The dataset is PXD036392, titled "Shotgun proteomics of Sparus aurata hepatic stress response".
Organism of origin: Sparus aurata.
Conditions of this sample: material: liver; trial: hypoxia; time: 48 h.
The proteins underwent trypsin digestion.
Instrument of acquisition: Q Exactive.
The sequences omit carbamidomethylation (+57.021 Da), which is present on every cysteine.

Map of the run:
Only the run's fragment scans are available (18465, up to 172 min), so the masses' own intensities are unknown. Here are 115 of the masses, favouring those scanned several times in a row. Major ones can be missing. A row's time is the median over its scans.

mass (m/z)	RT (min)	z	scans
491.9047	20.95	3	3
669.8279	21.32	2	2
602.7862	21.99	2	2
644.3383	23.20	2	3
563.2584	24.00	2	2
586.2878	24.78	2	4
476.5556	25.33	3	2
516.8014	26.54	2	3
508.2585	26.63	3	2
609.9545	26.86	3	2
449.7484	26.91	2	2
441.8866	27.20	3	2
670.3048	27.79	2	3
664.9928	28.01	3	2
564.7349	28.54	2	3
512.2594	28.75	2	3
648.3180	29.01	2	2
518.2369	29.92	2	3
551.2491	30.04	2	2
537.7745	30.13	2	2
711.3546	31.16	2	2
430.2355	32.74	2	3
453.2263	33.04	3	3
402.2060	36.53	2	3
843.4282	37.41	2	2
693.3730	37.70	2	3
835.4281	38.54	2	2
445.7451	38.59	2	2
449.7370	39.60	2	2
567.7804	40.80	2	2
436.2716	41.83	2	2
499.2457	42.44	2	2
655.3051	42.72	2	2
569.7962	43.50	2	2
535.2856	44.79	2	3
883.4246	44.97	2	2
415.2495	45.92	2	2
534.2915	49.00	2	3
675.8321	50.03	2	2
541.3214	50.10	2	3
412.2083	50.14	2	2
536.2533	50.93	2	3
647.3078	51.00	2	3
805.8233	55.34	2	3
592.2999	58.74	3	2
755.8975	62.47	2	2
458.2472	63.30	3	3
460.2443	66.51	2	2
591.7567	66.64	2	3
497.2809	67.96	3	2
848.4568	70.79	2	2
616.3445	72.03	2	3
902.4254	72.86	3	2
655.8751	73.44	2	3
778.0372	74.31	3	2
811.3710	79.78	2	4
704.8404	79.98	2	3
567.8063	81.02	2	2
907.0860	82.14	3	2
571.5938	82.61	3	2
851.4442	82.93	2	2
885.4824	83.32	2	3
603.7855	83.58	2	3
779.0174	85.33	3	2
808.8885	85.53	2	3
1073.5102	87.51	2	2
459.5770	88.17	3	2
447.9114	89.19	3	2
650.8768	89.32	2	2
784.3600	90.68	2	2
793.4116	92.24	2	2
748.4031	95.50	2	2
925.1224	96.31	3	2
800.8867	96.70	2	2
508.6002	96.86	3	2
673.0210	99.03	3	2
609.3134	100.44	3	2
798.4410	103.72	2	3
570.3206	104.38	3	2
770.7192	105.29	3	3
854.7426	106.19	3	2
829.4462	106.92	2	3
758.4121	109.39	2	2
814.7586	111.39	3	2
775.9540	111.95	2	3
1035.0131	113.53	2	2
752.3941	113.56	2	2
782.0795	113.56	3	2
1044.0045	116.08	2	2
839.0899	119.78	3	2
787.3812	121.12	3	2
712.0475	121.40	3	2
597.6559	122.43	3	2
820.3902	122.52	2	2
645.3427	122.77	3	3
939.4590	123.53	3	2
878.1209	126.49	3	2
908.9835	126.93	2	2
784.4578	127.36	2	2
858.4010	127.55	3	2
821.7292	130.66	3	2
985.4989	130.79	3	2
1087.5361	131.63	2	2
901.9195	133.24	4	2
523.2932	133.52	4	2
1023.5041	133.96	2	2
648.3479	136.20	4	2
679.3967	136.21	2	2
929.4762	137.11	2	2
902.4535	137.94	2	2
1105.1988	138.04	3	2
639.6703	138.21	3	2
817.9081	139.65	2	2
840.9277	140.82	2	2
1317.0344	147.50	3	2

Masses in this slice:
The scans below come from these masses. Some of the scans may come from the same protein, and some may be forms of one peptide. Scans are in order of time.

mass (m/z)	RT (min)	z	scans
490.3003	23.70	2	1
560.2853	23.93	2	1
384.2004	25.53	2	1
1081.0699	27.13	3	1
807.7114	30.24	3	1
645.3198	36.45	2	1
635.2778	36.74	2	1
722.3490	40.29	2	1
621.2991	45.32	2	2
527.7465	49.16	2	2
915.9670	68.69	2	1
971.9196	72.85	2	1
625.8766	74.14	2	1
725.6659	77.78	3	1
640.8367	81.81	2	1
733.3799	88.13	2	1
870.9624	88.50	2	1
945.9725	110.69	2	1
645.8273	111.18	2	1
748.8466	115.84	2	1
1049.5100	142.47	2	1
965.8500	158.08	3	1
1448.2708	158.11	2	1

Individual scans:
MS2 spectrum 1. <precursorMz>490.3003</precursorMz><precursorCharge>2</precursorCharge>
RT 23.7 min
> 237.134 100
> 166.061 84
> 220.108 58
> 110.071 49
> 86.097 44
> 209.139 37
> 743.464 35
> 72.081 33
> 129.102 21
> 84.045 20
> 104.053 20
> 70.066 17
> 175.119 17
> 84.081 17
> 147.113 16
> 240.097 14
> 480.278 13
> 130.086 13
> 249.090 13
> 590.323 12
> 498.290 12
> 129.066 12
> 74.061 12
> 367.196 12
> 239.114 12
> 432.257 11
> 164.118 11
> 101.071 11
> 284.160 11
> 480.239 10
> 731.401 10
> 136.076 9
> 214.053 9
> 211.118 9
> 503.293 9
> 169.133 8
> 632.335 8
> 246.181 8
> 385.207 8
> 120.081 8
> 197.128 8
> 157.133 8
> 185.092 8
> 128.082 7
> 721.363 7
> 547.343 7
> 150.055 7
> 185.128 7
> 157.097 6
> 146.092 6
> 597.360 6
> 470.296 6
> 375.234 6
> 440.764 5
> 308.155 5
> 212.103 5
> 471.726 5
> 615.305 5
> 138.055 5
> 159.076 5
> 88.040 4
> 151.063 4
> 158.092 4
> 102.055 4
What each peak is: 147.113 = y1 +K; 246.181 = y2 +V; 547.343 = y5 +STL; 743.464 = y7 +PV; 440.764 = y8^2 +H; 237.134 = b2 +VH; 129.102 = y1-18; 130.086 = y1-17; 209.139 = a2; 284.160 = int PVS; 385.207 = int PVST; 498.290 = int PVSTL; 597.360 = int PVSTLV; 70.066 = imm P; 72.081 = imm V; 74.061 = imm T; 84.081 = imm K-17; 86.097 = imm L/I; 110.071 = imm H
Possible identities:
  VHPVSTLVK [very strong, 99%]
Likely co-fragmented peptide: QQMSAGSLR, charge 2, m/z 489.25; its peaks: 175.119 = y1; 375.234 = y3; 432.257 = y4; 503.293 = y5; 590.323 = y6; 721.363 = y7

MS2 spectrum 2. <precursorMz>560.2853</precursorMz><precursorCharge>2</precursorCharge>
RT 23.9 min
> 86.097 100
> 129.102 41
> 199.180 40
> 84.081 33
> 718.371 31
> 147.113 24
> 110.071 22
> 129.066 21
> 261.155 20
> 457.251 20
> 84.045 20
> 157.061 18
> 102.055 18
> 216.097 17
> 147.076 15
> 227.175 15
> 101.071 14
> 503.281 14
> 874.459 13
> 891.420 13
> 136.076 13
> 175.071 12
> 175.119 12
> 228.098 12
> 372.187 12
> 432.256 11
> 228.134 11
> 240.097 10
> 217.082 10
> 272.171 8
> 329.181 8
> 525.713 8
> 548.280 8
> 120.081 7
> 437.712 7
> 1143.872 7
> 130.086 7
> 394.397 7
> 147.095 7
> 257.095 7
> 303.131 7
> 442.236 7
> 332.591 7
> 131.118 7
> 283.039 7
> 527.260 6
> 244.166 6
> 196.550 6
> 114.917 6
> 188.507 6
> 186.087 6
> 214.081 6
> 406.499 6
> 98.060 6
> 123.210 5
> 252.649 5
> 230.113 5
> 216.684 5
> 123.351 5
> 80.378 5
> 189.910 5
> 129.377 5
What each peak is: 147.113 = y1 +K; 261.155 = y2 +N; 503.281 = y4 +LE; 718.371 = y6 +SQ; 874.459 = y8 +GV; 175.071 = b2 +SS; 303.131 = b4 +AG; 129.102 = y1-18; 130.086 = y1-17; 372.187 = y3-18; 157.061 = b2-18; 228.098 = b3-18; 147.076 = a2; 216.097 = int SAG; 228.134 = int AGV; 329.181 = int SQL; 84.045 = imm E-18; 84.081 = imm K-17; 86.097 = imm L/I; 101.071 = imm Q; 102.055 = imm E
Possible identities:
  SSAGVSQLENK [very strong, 99%]

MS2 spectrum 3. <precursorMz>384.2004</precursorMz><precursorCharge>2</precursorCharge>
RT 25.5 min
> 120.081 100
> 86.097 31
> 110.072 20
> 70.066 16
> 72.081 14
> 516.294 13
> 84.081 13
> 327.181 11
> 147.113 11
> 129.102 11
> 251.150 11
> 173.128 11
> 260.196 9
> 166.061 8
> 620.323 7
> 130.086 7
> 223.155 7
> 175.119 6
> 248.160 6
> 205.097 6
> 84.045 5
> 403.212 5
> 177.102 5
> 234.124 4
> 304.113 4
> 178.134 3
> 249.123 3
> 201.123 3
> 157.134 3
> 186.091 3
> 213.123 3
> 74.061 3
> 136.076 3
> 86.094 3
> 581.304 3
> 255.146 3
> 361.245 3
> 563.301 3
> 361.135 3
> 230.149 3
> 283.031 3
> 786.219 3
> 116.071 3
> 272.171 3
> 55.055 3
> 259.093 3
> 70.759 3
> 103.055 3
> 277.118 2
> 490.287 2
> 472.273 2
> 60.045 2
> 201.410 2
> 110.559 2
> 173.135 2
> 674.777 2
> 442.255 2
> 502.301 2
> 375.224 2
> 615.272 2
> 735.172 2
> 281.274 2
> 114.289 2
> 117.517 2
What each peak is: 147.113 = y1 +K; 260.196 = y2 +I; 375.224 = y3 +D; 563.301 = y5 +ST; 620.323 = y6 +G; 205.097 = b2 +FG; 129.102 = y1-18; 130.086 = y1-17; 177.102 = a2; 304.113 = int STD; 361.135 = int GSTD; 60.045 = imm S; 74.061 = imm T; 84.081 = imm K-17; 86.097 = imm L/I; 120.081 = imm F
Possible identities:
  FGSTDIK [strong, 95%]

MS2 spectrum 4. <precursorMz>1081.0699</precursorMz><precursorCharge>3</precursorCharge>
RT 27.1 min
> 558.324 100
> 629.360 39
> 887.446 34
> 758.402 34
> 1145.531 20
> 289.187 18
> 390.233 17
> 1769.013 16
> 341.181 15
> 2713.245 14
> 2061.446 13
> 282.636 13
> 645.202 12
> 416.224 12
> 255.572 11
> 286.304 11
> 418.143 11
What each peak is: 289.187 = y3 +AAK; 390.233 = y4 +T; 558.324 = y6 +PA; 629.360 = y7 +A; 758.402 = y8 +E; 887.446 = y9 +E; 1145.531 = y11 +EE; 341.181 = int APAT
Possible identities:
  AKEESEEDDDDEDDEDDDEEEEAPATAAK [strong, 90%]

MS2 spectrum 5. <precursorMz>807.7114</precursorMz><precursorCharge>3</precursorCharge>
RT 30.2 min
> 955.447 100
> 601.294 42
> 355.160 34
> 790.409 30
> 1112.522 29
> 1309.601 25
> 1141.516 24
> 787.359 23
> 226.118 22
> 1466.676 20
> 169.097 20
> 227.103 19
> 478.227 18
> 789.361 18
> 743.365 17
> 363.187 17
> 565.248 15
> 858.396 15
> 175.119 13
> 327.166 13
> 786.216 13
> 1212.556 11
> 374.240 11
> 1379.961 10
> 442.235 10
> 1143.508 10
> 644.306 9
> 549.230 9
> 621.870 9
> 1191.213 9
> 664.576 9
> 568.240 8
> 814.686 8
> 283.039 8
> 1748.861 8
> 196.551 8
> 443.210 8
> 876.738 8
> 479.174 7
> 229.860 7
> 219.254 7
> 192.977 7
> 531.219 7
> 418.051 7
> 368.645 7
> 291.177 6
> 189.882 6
What each peak is: 175.119 = y1 +R; 601.294 = y5; 787.359 = y7 +GE; 858.396 = y8 +A; 955.447 = y9 +P; 478.227 = y9^2; 1141.516 = y11 +GE; 1212.556 = y12 +A; 1309.601 = y13 +P; 227.103 = b2 +PE; 1112.522 = b11; 1466.676 = b15; 169.097 = int PA; 226.118 = int PAG; 355.160 = int PAGE
Possible identities:
  PEANTAGKDEVPAGEPAGEPAEER [strong, 90%]

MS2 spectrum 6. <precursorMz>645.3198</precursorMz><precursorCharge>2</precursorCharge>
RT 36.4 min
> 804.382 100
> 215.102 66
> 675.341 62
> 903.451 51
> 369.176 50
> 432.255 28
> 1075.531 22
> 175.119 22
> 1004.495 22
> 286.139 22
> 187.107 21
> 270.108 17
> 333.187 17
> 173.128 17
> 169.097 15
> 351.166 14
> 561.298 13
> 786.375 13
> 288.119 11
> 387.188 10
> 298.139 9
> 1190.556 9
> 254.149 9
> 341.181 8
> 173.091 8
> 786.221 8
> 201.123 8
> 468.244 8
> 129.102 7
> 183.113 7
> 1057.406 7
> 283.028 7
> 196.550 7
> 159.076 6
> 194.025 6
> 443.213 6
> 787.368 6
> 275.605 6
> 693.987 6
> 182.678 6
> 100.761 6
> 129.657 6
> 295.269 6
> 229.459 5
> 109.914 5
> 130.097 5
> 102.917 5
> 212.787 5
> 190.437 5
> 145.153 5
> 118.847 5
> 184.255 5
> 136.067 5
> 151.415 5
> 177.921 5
What each peak is: 175.119 = y1 +R; 333.187 = y3 +AS; 432.255 = y4 +V; 561.298 = y5 +E; 675.341 = y6 +N; 804.382 = y7 +E; 903.451 = y8 +V; 1004.495 = y9 +T; 1075.531 = y10 +A; 1190.556 = y11 +D; 215.102 = b2 +VD; 286.139 = b3 +A; 387.188 = b4 +T; 786.375 = y7-18; 369.176 = b4-18; 468.244 = b5-18; 187.107 = a2; 159.076 = int AS; 173.091 = int AT; 173.128 = int TV-28; 183.113 = int TV-18; 201.123 = int TV; 270.108 = int DAT-18; 288.119 = int DAT
Possible identities:
  VDATVENEVASR [very strong, 99%]

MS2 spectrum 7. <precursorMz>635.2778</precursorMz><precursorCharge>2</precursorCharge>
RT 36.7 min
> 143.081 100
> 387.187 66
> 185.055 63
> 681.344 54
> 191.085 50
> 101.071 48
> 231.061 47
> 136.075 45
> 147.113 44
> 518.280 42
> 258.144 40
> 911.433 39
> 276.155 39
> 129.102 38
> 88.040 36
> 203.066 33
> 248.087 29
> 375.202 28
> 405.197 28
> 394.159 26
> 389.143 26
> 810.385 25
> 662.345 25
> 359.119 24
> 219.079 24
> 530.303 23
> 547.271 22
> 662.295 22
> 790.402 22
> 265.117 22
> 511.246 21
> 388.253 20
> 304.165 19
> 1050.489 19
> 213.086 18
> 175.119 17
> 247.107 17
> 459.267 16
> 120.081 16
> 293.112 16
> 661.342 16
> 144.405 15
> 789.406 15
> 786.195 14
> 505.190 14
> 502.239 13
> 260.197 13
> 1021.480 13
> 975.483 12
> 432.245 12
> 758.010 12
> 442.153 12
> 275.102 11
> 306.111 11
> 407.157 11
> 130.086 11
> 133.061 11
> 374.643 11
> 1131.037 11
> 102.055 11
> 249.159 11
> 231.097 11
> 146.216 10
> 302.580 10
What each peak is: 147.113 = y1 +K; 276.155 = y2 +E; 405.197 = y3 +E; 518.280 = y4 +I; 681.344 = y5 +Y; 810.385 = y6 +E; 911.433 = y7 +T; 231.061 = b2 +DD; 359.119 = b3 +Q; 129.102 = y1-18; 130.086 = y1-17; 258.144 = y2-18; 387.187 = y3-18; 1021.480 = y8-18; 511.246 = y8-18^2; 442.153 = b4-18; 88.040 = a1; 203.066 = a2; 394.159 = int TEY; 101.071 = imm Q; 102.055 = imm E; 136.075 = imm Y
Possible identities:
  DDQTEYIEEK [very strong, 99%]

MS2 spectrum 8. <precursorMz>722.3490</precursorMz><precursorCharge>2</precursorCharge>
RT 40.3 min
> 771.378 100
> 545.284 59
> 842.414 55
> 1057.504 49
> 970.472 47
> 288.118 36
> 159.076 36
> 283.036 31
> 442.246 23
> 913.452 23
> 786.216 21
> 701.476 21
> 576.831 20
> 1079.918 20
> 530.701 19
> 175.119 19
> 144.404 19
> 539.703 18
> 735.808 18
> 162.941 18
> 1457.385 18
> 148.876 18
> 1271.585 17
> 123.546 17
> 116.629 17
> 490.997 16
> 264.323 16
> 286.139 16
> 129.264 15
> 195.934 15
What each peak is: 175.119 = y1 +R; 545.284 = y4 +PCI; 771.378 = y6 +PE; 842.414 = y7 +A; 913.452 = y8 +A; 970.472 = y9 +G; 1057.504 = y10 +S; 159.076 = b2 +TG; 288.118 = b3 +E; 286.139 = int GEV
Possible identities:
  TGEVSGAAPEPCIR [very strong, 99%]

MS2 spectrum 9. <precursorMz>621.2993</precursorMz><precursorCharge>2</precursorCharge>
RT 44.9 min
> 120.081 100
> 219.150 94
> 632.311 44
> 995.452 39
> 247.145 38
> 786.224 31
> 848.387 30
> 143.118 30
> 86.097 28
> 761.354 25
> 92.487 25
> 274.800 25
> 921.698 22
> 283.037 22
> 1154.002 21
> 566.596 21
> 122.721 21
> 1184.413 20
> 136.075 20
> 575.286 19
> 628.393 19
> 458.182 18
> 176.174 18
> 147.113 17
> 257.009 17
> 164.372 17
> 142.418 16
What each peak is: 575.286 = y5; 632.311 = y6 +G; 761.354 = y7 +E; 848.387 = y8 +S; 995.452 = y9 +F; 247.145 = b2 +VF; 219.150 = a2; 120.081 = imm F
Possible identities:
  VFFSEGSQANR [very strong, 99%]

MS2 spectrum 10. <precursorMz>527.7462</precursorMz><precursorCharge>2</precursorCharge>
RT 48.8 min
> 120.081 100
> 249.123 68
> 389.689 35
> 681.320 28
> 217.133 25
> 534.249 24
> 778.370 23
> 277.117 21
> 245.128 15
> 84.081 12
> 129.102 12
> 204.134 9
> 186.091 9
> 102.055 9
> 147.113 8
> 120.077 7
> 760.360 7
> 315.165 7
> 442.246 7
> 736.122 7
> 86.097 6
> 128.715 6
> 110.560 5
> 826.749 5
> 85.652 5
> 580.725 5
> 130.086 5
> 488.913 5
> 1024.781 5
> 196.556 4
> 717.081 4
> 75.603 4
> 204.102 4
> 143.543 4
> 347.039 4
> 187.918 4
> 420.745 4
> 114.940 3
What each peak is: 147.113 = y1 +K; 204.134 = y2 +G; 534.249 = y5 +SNE; 681.320 = y6 +F; 778.370 = y7 +P; 389.689 = y7^2; 277.117 = b2 +FE; 129.102 = y1-18; 130.086 = y1-17; 315.165 = y3-18; 760.360 = y7-18; 249.123 = a2; 217.133 = int PF-28; 245.128 = int PF; 84.081 = imm K-17; 102.055 = imm E; 120.081 = imm F
Possible identities:
  FEPFSNEGK [very strong, 99%]

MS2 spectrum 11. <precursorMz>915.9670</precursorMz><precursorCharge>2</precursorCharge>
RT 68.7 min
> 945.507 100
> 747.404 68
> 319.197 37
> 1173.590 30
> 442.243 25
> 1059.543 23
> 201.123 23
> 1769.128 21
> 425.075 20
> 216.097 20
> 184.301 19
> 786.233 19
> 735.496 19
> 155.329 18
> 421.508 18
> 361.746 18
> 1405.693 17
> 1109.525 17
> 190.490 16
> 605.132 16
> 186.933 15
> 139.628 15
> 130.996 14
What each peak is: 319.197 = y3 +TAK; 747.404 = y7; 945.507 = y9 +PT; 1059.543 = y10 +N; 1173.590 = y11 +N; 201.123 = b2 +LS; 216.097 = int NT
Possible identities:
  LSINTENNPTPMTVTAK [strong, 90%]

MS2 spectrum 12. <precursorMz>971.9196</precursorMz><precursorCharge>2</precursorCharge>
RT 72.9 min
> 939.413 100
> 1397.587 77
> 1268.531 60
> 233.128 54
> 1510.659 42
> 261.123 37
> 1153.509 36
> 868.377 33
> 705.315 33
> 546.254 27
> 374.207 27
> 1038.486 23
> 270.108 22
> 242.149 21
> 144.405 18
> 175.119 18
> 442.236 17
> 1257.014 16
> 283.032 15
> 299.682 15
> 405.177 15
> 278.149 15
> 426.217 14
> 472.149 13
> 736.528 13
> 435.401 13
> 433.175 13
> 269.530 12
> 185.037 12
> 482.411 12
What each peak is: 175.119 = y1 +R; 705.315 = y6; 868.377 = y7 +Y; 939.413 = y8 +A; 1038.486 = y9 +V; 1153.509 = y10 +D; 1268.531 = y11 +D; 1397.587 = y12 +E; 1510.659 = y13 +L; 270.108 = b3 +GDP; 433.175 = b4 +Y; 546.254 = b5 +L; 405.177 = a4; 233.128 = int PY-28; 261.123 = int PY; 374.207 = int PYL
Possible identities:
  GDPYLEDDVAYNSEAER [very strong, 99%]

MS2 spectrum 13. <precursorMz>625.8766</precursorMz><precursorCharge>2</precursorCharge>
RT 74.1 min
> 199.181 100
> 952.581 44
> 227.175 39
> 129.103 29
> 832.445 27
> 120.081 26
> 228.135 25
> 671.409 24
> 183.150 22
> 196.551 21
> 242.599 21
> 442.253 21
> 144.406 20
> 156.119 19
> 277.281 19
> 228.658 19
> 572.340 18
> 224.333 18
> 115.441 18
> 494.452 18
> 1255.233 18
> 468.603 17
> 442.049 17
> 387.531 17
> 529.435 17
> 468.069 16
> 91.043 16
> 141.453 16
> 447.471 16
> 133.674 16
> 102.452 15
What each peak is: 572.340 = y6; 671.409 = y7 +V; 952.581 = y10 +PLA; 228.135 = b3 +AGV; 129.103 = y1-18
Possible identities:
  AGVAPLAVAVTGPK [strong, 90%]

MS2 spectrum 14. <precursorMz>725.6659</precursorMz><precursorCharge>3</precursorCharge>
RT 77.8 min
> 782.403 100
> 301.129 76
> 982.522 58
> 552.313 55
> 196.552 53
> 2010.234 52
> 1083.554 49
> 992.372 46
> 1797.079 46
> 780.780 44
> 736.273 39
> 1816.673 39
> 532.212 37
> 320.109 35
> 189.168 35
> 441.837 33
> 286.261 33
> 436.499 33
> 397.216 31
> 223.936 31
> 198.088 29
What each peak is: 552.313 = y4; 782.403 = y6 +TE; 982.522 = y8 +SL; 301.129 = b2 +YH
Possible identities:
  YHSSQSGDETTSLTEYLTR [strong, 90%]

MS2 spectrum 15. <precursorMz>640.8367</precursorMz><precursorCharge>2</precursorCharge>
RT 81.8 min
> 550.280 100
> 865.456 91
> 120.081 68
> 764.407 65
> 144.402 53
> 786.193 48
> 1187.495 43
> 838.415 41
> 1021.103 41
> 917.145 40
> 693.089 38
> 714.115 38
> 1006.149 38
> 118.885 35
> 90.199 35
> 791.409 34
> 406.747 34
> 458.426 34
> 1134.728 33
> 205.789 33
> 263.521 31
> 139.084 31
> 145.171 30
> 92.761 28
What each peak is: 550.280 = y4; 764.407 = y6 +TL; 865.456 = y7 +T; 120.081 = imm F
Possible identities:
  VSTQTTLPMFR [strong, 90%]

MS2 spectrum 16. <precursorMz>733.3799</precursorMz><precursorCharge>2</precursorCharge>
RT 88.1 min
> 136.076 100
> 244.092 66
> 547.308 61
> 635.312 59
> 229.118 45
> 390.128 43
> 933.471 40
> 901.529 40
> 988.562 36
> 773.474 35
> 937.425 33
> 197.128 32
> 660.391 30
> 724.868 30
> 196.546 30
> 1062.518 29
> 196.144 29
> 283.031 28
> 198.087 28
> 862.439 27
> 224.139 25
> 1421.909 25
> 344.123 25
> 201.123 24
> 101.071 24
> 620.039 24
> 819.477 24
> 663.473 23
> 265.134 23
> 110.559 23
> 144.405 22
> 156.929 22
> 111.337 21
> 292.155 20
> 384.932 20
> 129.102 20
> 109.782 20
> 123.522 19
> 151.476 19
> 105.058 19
What each peak is: 547.308 = y5; 660.391 = y6 +L; 773.474 = y7 +L; 901.529 = y9 +GA; 988.562 = y10 +S; 244.092 = b2 +QD; 129.102 = y1-18; 390.128 = b3-17; 101.071 = a1; 724.868 = parent-17^2; 136.076 = imm Y
Possible identities:
  QDYASGALLTGELK [strong, 90%]

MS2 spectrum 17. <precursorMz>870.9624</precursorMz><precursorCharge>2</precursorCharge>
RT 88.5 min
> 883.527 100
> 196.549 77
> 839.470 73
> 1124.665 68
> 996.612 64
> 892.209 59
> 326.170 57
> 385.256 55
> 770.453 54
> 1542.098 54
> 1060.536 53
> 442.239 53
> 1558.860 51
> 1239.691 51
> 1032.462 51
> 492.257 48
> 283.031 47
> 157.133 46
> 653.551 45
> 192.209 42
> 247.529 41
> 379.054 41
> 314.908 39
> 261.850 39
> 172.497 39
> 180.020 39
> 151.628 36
What each peak is: 385.256 = y3 +PLR; 770.453 = y8; 883.527 = y9 +I; 996.612 = y10 +I; 1124.665 = y11 +Q; 1239.691 = y12 +D
Possible identities:
  SSQAQDQIISGGLAPLR [strong, 90%]

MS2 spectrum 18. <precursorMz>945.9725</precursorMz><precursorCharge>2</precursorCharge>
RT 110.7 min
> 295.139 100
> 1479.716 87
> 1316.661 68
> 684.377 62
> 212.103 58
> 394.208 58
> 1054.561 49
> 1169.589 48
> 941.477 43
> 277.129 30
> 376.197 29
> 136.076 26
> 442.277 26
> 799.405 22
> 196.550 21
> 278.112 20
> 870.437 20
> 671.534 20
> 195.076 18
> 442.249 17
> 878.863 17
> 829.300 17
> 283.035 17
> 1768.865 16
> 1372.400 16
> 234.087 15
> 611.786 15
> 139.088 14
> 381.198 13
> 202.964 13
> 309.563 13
What each peak is: 442.277 = y4; 684.377 = y6 +NQ; 799.405 = y7 +D; 870.437 = y8 +A; 941.477 = y9 +A; 1054.561 = y10 +I; 1169.589 = y11 +D; 1316.661 = y12 +F; 1479.716 = y13 +Y; 212.103 = b2 +NP; 195.076 = b2-17; 295.139 = b3-18; 394.208 = b4-18; 136.076 = imm Y
Possible identities:
  NPTVYFDIAADNQPLGR [very strong, 99%]

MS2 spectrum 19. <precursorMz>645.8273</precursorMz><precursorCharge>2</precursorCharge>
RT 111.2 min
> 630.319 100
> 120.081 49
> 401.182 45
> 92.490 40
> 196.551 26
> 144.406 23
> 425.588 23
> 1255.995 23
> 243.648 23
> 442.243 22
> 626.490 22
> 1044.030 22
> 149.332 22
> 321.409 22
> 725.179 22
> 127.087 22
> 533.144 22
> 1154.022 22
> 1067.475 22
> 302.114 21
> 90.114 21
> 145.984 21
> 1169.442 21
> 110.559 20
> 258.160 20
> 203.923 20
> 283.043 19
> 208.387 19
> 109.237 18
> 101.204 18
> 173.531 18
What each peak is: 630.319 = y5; 401.182 = b3 +VWD; 258.160 = a2; 120.081 = imm F
Possible identities:
  VWDLFPETQR [weak, 60%]

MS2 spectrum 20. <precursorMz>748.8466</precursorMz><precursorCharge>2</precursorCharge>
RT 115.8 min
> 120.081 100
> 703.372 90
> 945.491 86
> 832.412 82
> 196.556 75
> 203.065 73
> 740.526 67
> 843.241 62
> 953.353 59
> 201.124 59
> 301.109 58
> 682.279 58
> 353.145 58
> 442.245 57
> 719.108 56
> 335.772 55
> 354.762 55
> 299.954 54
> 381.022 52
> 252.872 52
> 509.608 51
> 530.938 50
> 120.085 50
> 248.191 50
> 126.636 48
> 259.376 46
What each peak is: 703.372 = y6; 832.412 = y7 +E; 945.491 = y8 +L; 203.065 = b2 +SD; 120.081 = imm F
Possible identities:
  SDSDFLEQLESAR [strong, 90%]

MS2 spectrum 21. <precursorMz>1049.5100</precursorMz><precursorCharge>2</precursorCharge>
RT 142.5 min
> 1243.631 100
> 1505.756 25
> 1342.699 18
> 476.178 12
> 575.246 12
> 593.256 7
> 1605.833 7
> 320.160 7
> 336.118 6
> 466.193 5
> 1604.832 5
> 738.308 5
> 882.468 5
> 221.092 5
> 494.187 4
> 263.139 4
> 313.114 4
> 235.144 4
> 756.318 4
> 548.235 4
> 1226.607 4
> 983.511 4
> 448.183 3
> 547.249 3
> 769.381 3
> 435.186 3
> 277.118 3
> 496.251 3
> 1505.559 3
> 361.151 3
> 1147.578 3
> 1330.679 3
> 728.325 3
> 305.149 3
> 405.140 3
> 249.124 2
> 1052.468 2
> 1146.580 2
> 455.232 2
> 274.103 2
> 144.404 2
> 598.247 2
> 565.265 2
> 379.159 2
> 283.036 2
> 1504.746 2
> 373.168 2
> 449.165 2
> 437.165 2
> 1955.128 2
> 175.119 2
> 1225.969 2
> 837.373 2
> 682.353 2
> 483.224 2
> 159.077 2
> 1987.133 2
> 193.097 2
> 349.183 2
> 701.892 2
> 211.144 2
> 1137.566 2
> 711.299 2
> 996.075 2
What each peak is: 175.119 = y1 +R; 349.183 = y3 +SS; 496.251 = y4 +F; 682.353 = y6 +SV; 769.381 = y7 +S; 882.468 = y8 +L; 983.511 = y9 +T; 1146.580 = y10 +Y; 1243.631 = y11 +P; 1342.699 = y12 +V; 1505.756 = y13 +Y; 1604.832 = y14 +V; 159.077 = b2 +SA; 274.103 = b3 +D; 494.187 = b5 +GY; 593.256 = b6 +V; 756.318 = b7 +Y; 1226.607 = y11-17; 313.114 = b4-18; 476.178 = b5-18; 575.246 = b6-18; 738.308 = b7-18; 837.373 = b8-18; 466.193 = a5; 565.265 = a6; 728.325 = a7; 193.097 = int GY-28; 221.092 = int GY; 235.144 = int YV-28; 263.139 = int YV; 320.160 = int GYV; 336.118 = int DGY; 435.186 = int DGYV; 483.224 = int GYVY; 1147.578 = y10 13C; 1605.833 = y14 13C
Possible identities:
  SADGYVYVPYTLSSVFSSR [very strong, 99%]

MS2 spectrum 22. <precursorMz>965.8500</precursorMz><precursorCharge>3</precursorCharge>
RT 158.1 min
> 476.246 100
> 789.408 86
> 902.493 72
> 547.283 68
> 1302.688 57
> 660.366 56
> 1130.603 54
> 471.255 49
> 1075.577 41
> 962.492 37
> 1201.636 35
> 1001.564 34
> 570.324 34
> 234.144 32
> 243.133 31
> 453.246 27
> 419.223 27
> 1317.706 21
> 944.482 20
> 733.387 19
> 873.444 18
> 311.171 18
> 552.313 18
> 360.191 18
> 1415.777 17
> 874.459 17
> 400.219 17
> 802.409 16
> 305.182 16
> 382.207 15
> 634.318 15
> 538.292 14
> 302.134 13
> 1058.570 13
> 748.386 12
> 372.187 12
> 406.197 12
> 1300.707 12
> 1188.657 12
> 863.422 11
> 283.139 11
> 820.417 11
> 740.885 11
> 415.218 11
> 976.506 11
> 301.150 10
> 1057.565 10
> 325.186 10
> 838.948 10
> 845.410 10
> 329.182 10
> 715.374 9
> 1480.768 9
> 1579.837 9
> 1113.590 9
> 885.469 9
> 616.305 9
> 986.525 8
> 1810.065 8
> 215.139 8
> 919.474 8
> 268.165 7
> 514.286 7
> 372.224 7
What each peak is: 234.144 = y2 +SK; 305.182 = y3 +A; 419.223 = y4 +N; 476.246 = y5 +G; 547.283 = y6 +A; 660.366 = y7 +L; 789.408 = y8 +E; 902.493 = y9 +L; 1001.564 = y10 +V; 1130.603 = y11 +E; 1201.636 = y12 +A; 1302.688 = y13 +T; 1415.777 = y14 +L; 329.182 = b4; 400.219 = b5 +A; 471.255 = b6 +A; 570.324 = b7 +V; 733.387 = b8 +Y; 820.417 = b9 +S; 962.492 = b11 +AA; 1075.577 = b12 +I; 1188.657 = b13 +L; 1317.706 = b14 +E; 1480.768 = b15 +Y; 885.469 = y9-17; 311.171 = b4-18; 382.207 = b5-18; 453.246 = b6-18; 552.313 = b7-18; 715.374 = b8-18; 802.409 = b9-18; 873.444 = b10-18; 944.482 = b11-18; 1057.565 = b12-18; 372.224 = a5; 215.139 = int LT; 243.133 = int LE; 301.150 = int GATA; 302.134 = int TAE; 406.197 = int LEY; 415.218 = int LTAE; 1058.570 = b12-18 13C
Possible identities:
  VGATAAVYSAAILEYLTAEVLELAGNASK [very strong, 99%]

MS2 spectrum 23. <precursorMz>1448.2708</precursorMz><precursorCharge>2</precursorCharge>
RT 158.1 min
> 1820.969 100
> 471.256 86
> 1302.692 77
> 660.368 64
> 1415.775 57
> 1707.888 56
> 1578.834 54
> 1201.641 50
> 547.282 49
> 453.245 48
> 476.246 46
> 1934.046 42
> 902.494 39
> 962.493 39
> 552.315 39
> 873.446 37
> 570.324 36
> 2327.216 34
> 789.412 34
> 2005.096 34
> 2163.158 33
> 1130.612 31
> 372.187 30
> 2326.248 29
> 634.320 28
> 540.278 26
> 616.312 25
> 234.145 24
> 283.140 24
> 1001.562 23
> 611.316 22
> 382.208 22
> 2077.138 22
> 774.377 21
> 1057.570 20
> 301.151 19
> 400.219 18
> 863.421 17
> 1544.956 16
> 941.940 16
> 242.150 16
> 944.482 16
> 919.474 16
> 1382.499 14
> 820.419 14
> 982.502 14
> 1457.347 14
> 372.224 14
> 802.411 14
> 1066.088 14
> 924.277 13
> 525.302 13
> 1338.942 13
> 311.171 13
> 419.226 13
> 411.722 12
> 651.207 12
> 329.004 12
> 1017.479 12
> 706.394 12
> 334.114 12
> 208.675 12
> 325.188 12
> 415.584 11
The same neutral mass as scan 22, at another charge and at about the same time. Shared peaks include that scan's y7, y8, y9, y10, y11, y12, y13 and y14.
What each peak is: 234.145 = y2 +SK; 419.226 = y4 +NA; 476.246 = y5 +G; 547.282 = y6 +A; 660.368 = y7 +L; 789.412 = y8 +E; 902.494 = y9 +L; 1001.562 = y10 +V; 1130.612 = y11 +E; 1201.641 = y12 +A; 1302.692 = y13 +T; 1415.775 = y14 +L; 1578.834 = y15 +Y; 1707.888 = y16 +E; 1820.969 = y17 +L; 1934.046 = y18 +I; 2005.096 = y19 +A; 2163.158 = y21 +SA; 400.219 = b5; 471.256 = b6 +A; 570.324 = b7 +V; 820.419 = b9 +YS; 962.493 = b11 +AA; 311.171 = b4-18; 382.208 = b5-18; 453.245 = b6-18; 552.315 = b7-18; 802.411 = b9-18; 873.446 = b10-18; 944.482 = b11-18; 1057.570 = b12-18; 372.224 = a5; 242.150 = int AAV; 301.151 = int GATA
Possible identities:
  VGATAAVYSAAILEYLTAEVLELAGNASK [very strong, 99%]

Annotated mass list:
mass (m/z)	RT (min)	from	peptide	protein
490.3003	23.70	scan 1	VHPVSTLVK	LDHA
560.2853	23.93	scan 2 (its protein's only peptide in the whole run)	SSAGVSQLENK	cgn (rests on one peptide)
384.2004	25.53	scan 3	FGSTDIK	MTTP
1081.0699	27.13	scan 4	AKEESEEDDDDEDDEDDDEEEEAPATAAK	ncl
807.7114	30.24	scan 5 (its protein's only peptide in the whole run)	PEANTAGKDEVPAGEPAGEPAEER	SLC16A10 (rests on one peptide)
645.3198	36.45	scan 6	VDATVENEVASR	PDIA4
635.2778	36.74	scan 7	DDQTEYIEEK	HSP90AB1
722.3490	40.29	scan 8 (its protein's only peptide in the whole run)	TGEVSGAAPEPCIR	Butyrophilin subfamily 1 member A1-like (A0A671UH47) (rests on one peptide)
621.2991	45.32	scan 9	VFFSEGSQANR	MCCC1
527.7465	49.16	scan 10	FEPFSNEGK	calr3b
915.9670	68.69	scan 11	LSINTENNPTPMTVTAK	Complement C3-like (A0A671XQY0)
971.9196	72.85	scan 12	GDPYLEDDVAYNSEAER	Metalloendopeptidase (A0A671XG76)
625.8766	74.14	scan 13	AGVAPLAVAVTGPK	FLNB
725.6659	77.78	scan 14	YHSSQSGDETTSLTEYLTR	HSP90AB1
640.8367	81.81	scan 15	VSTQTTLPMFR	SNX1
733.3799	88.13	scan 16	QDYASGALLTGELK	WARS1
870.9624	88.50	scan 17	SSQAQDQIISGGLAPLR	PFAS
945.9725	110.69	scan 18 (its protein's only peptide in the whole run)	NPTVYFDIAADNQPLGR	PPIF (rests on one peptide)
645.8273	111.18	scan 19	VWDLFPETQR (uncertain)	EIF3C, if the peptide is right
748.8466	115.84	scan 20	SDSDFLEQLESAR	MCCC1
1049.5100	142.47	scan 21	SADGYVYVPYTLSSVFSSR	Metalloendopeptidase (A0A671XG76)
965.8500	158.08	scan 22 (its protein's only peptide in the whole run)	VGATAAVYSAAILEYLTAEVLELAGNASK	H2AZ2 (rests on one peptide)
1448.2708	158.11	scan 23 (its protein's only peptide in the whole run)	VGATAAVYSAAILEYLTAEVLELAGNASK	H2AZ2 (rests on one peptide)

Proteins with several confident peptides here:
- Scans 7 and 14: 2 peptides of Heat shock protein 90, alpha (cytosolic), class B member 1 (HSP90AB1, A0A671UEE4). These scans cover residues 239-248 and 514-532 of its 782 residues.
- Scans 9 and 20: 2 peptides of Methylcrotonoyl-CoA carboxylase subunit alpha, mitochondrial (MCCC1, A0A671UJY2). These scans cover residues 202-214 and 658-668 of its 691 residues.
- Scans 12 and 21: 2 peptides of Metalloendopeptidase (LOC115586110, A0A671XG76). These scans cover residues 42-58 and 73-91 of its 256 residues.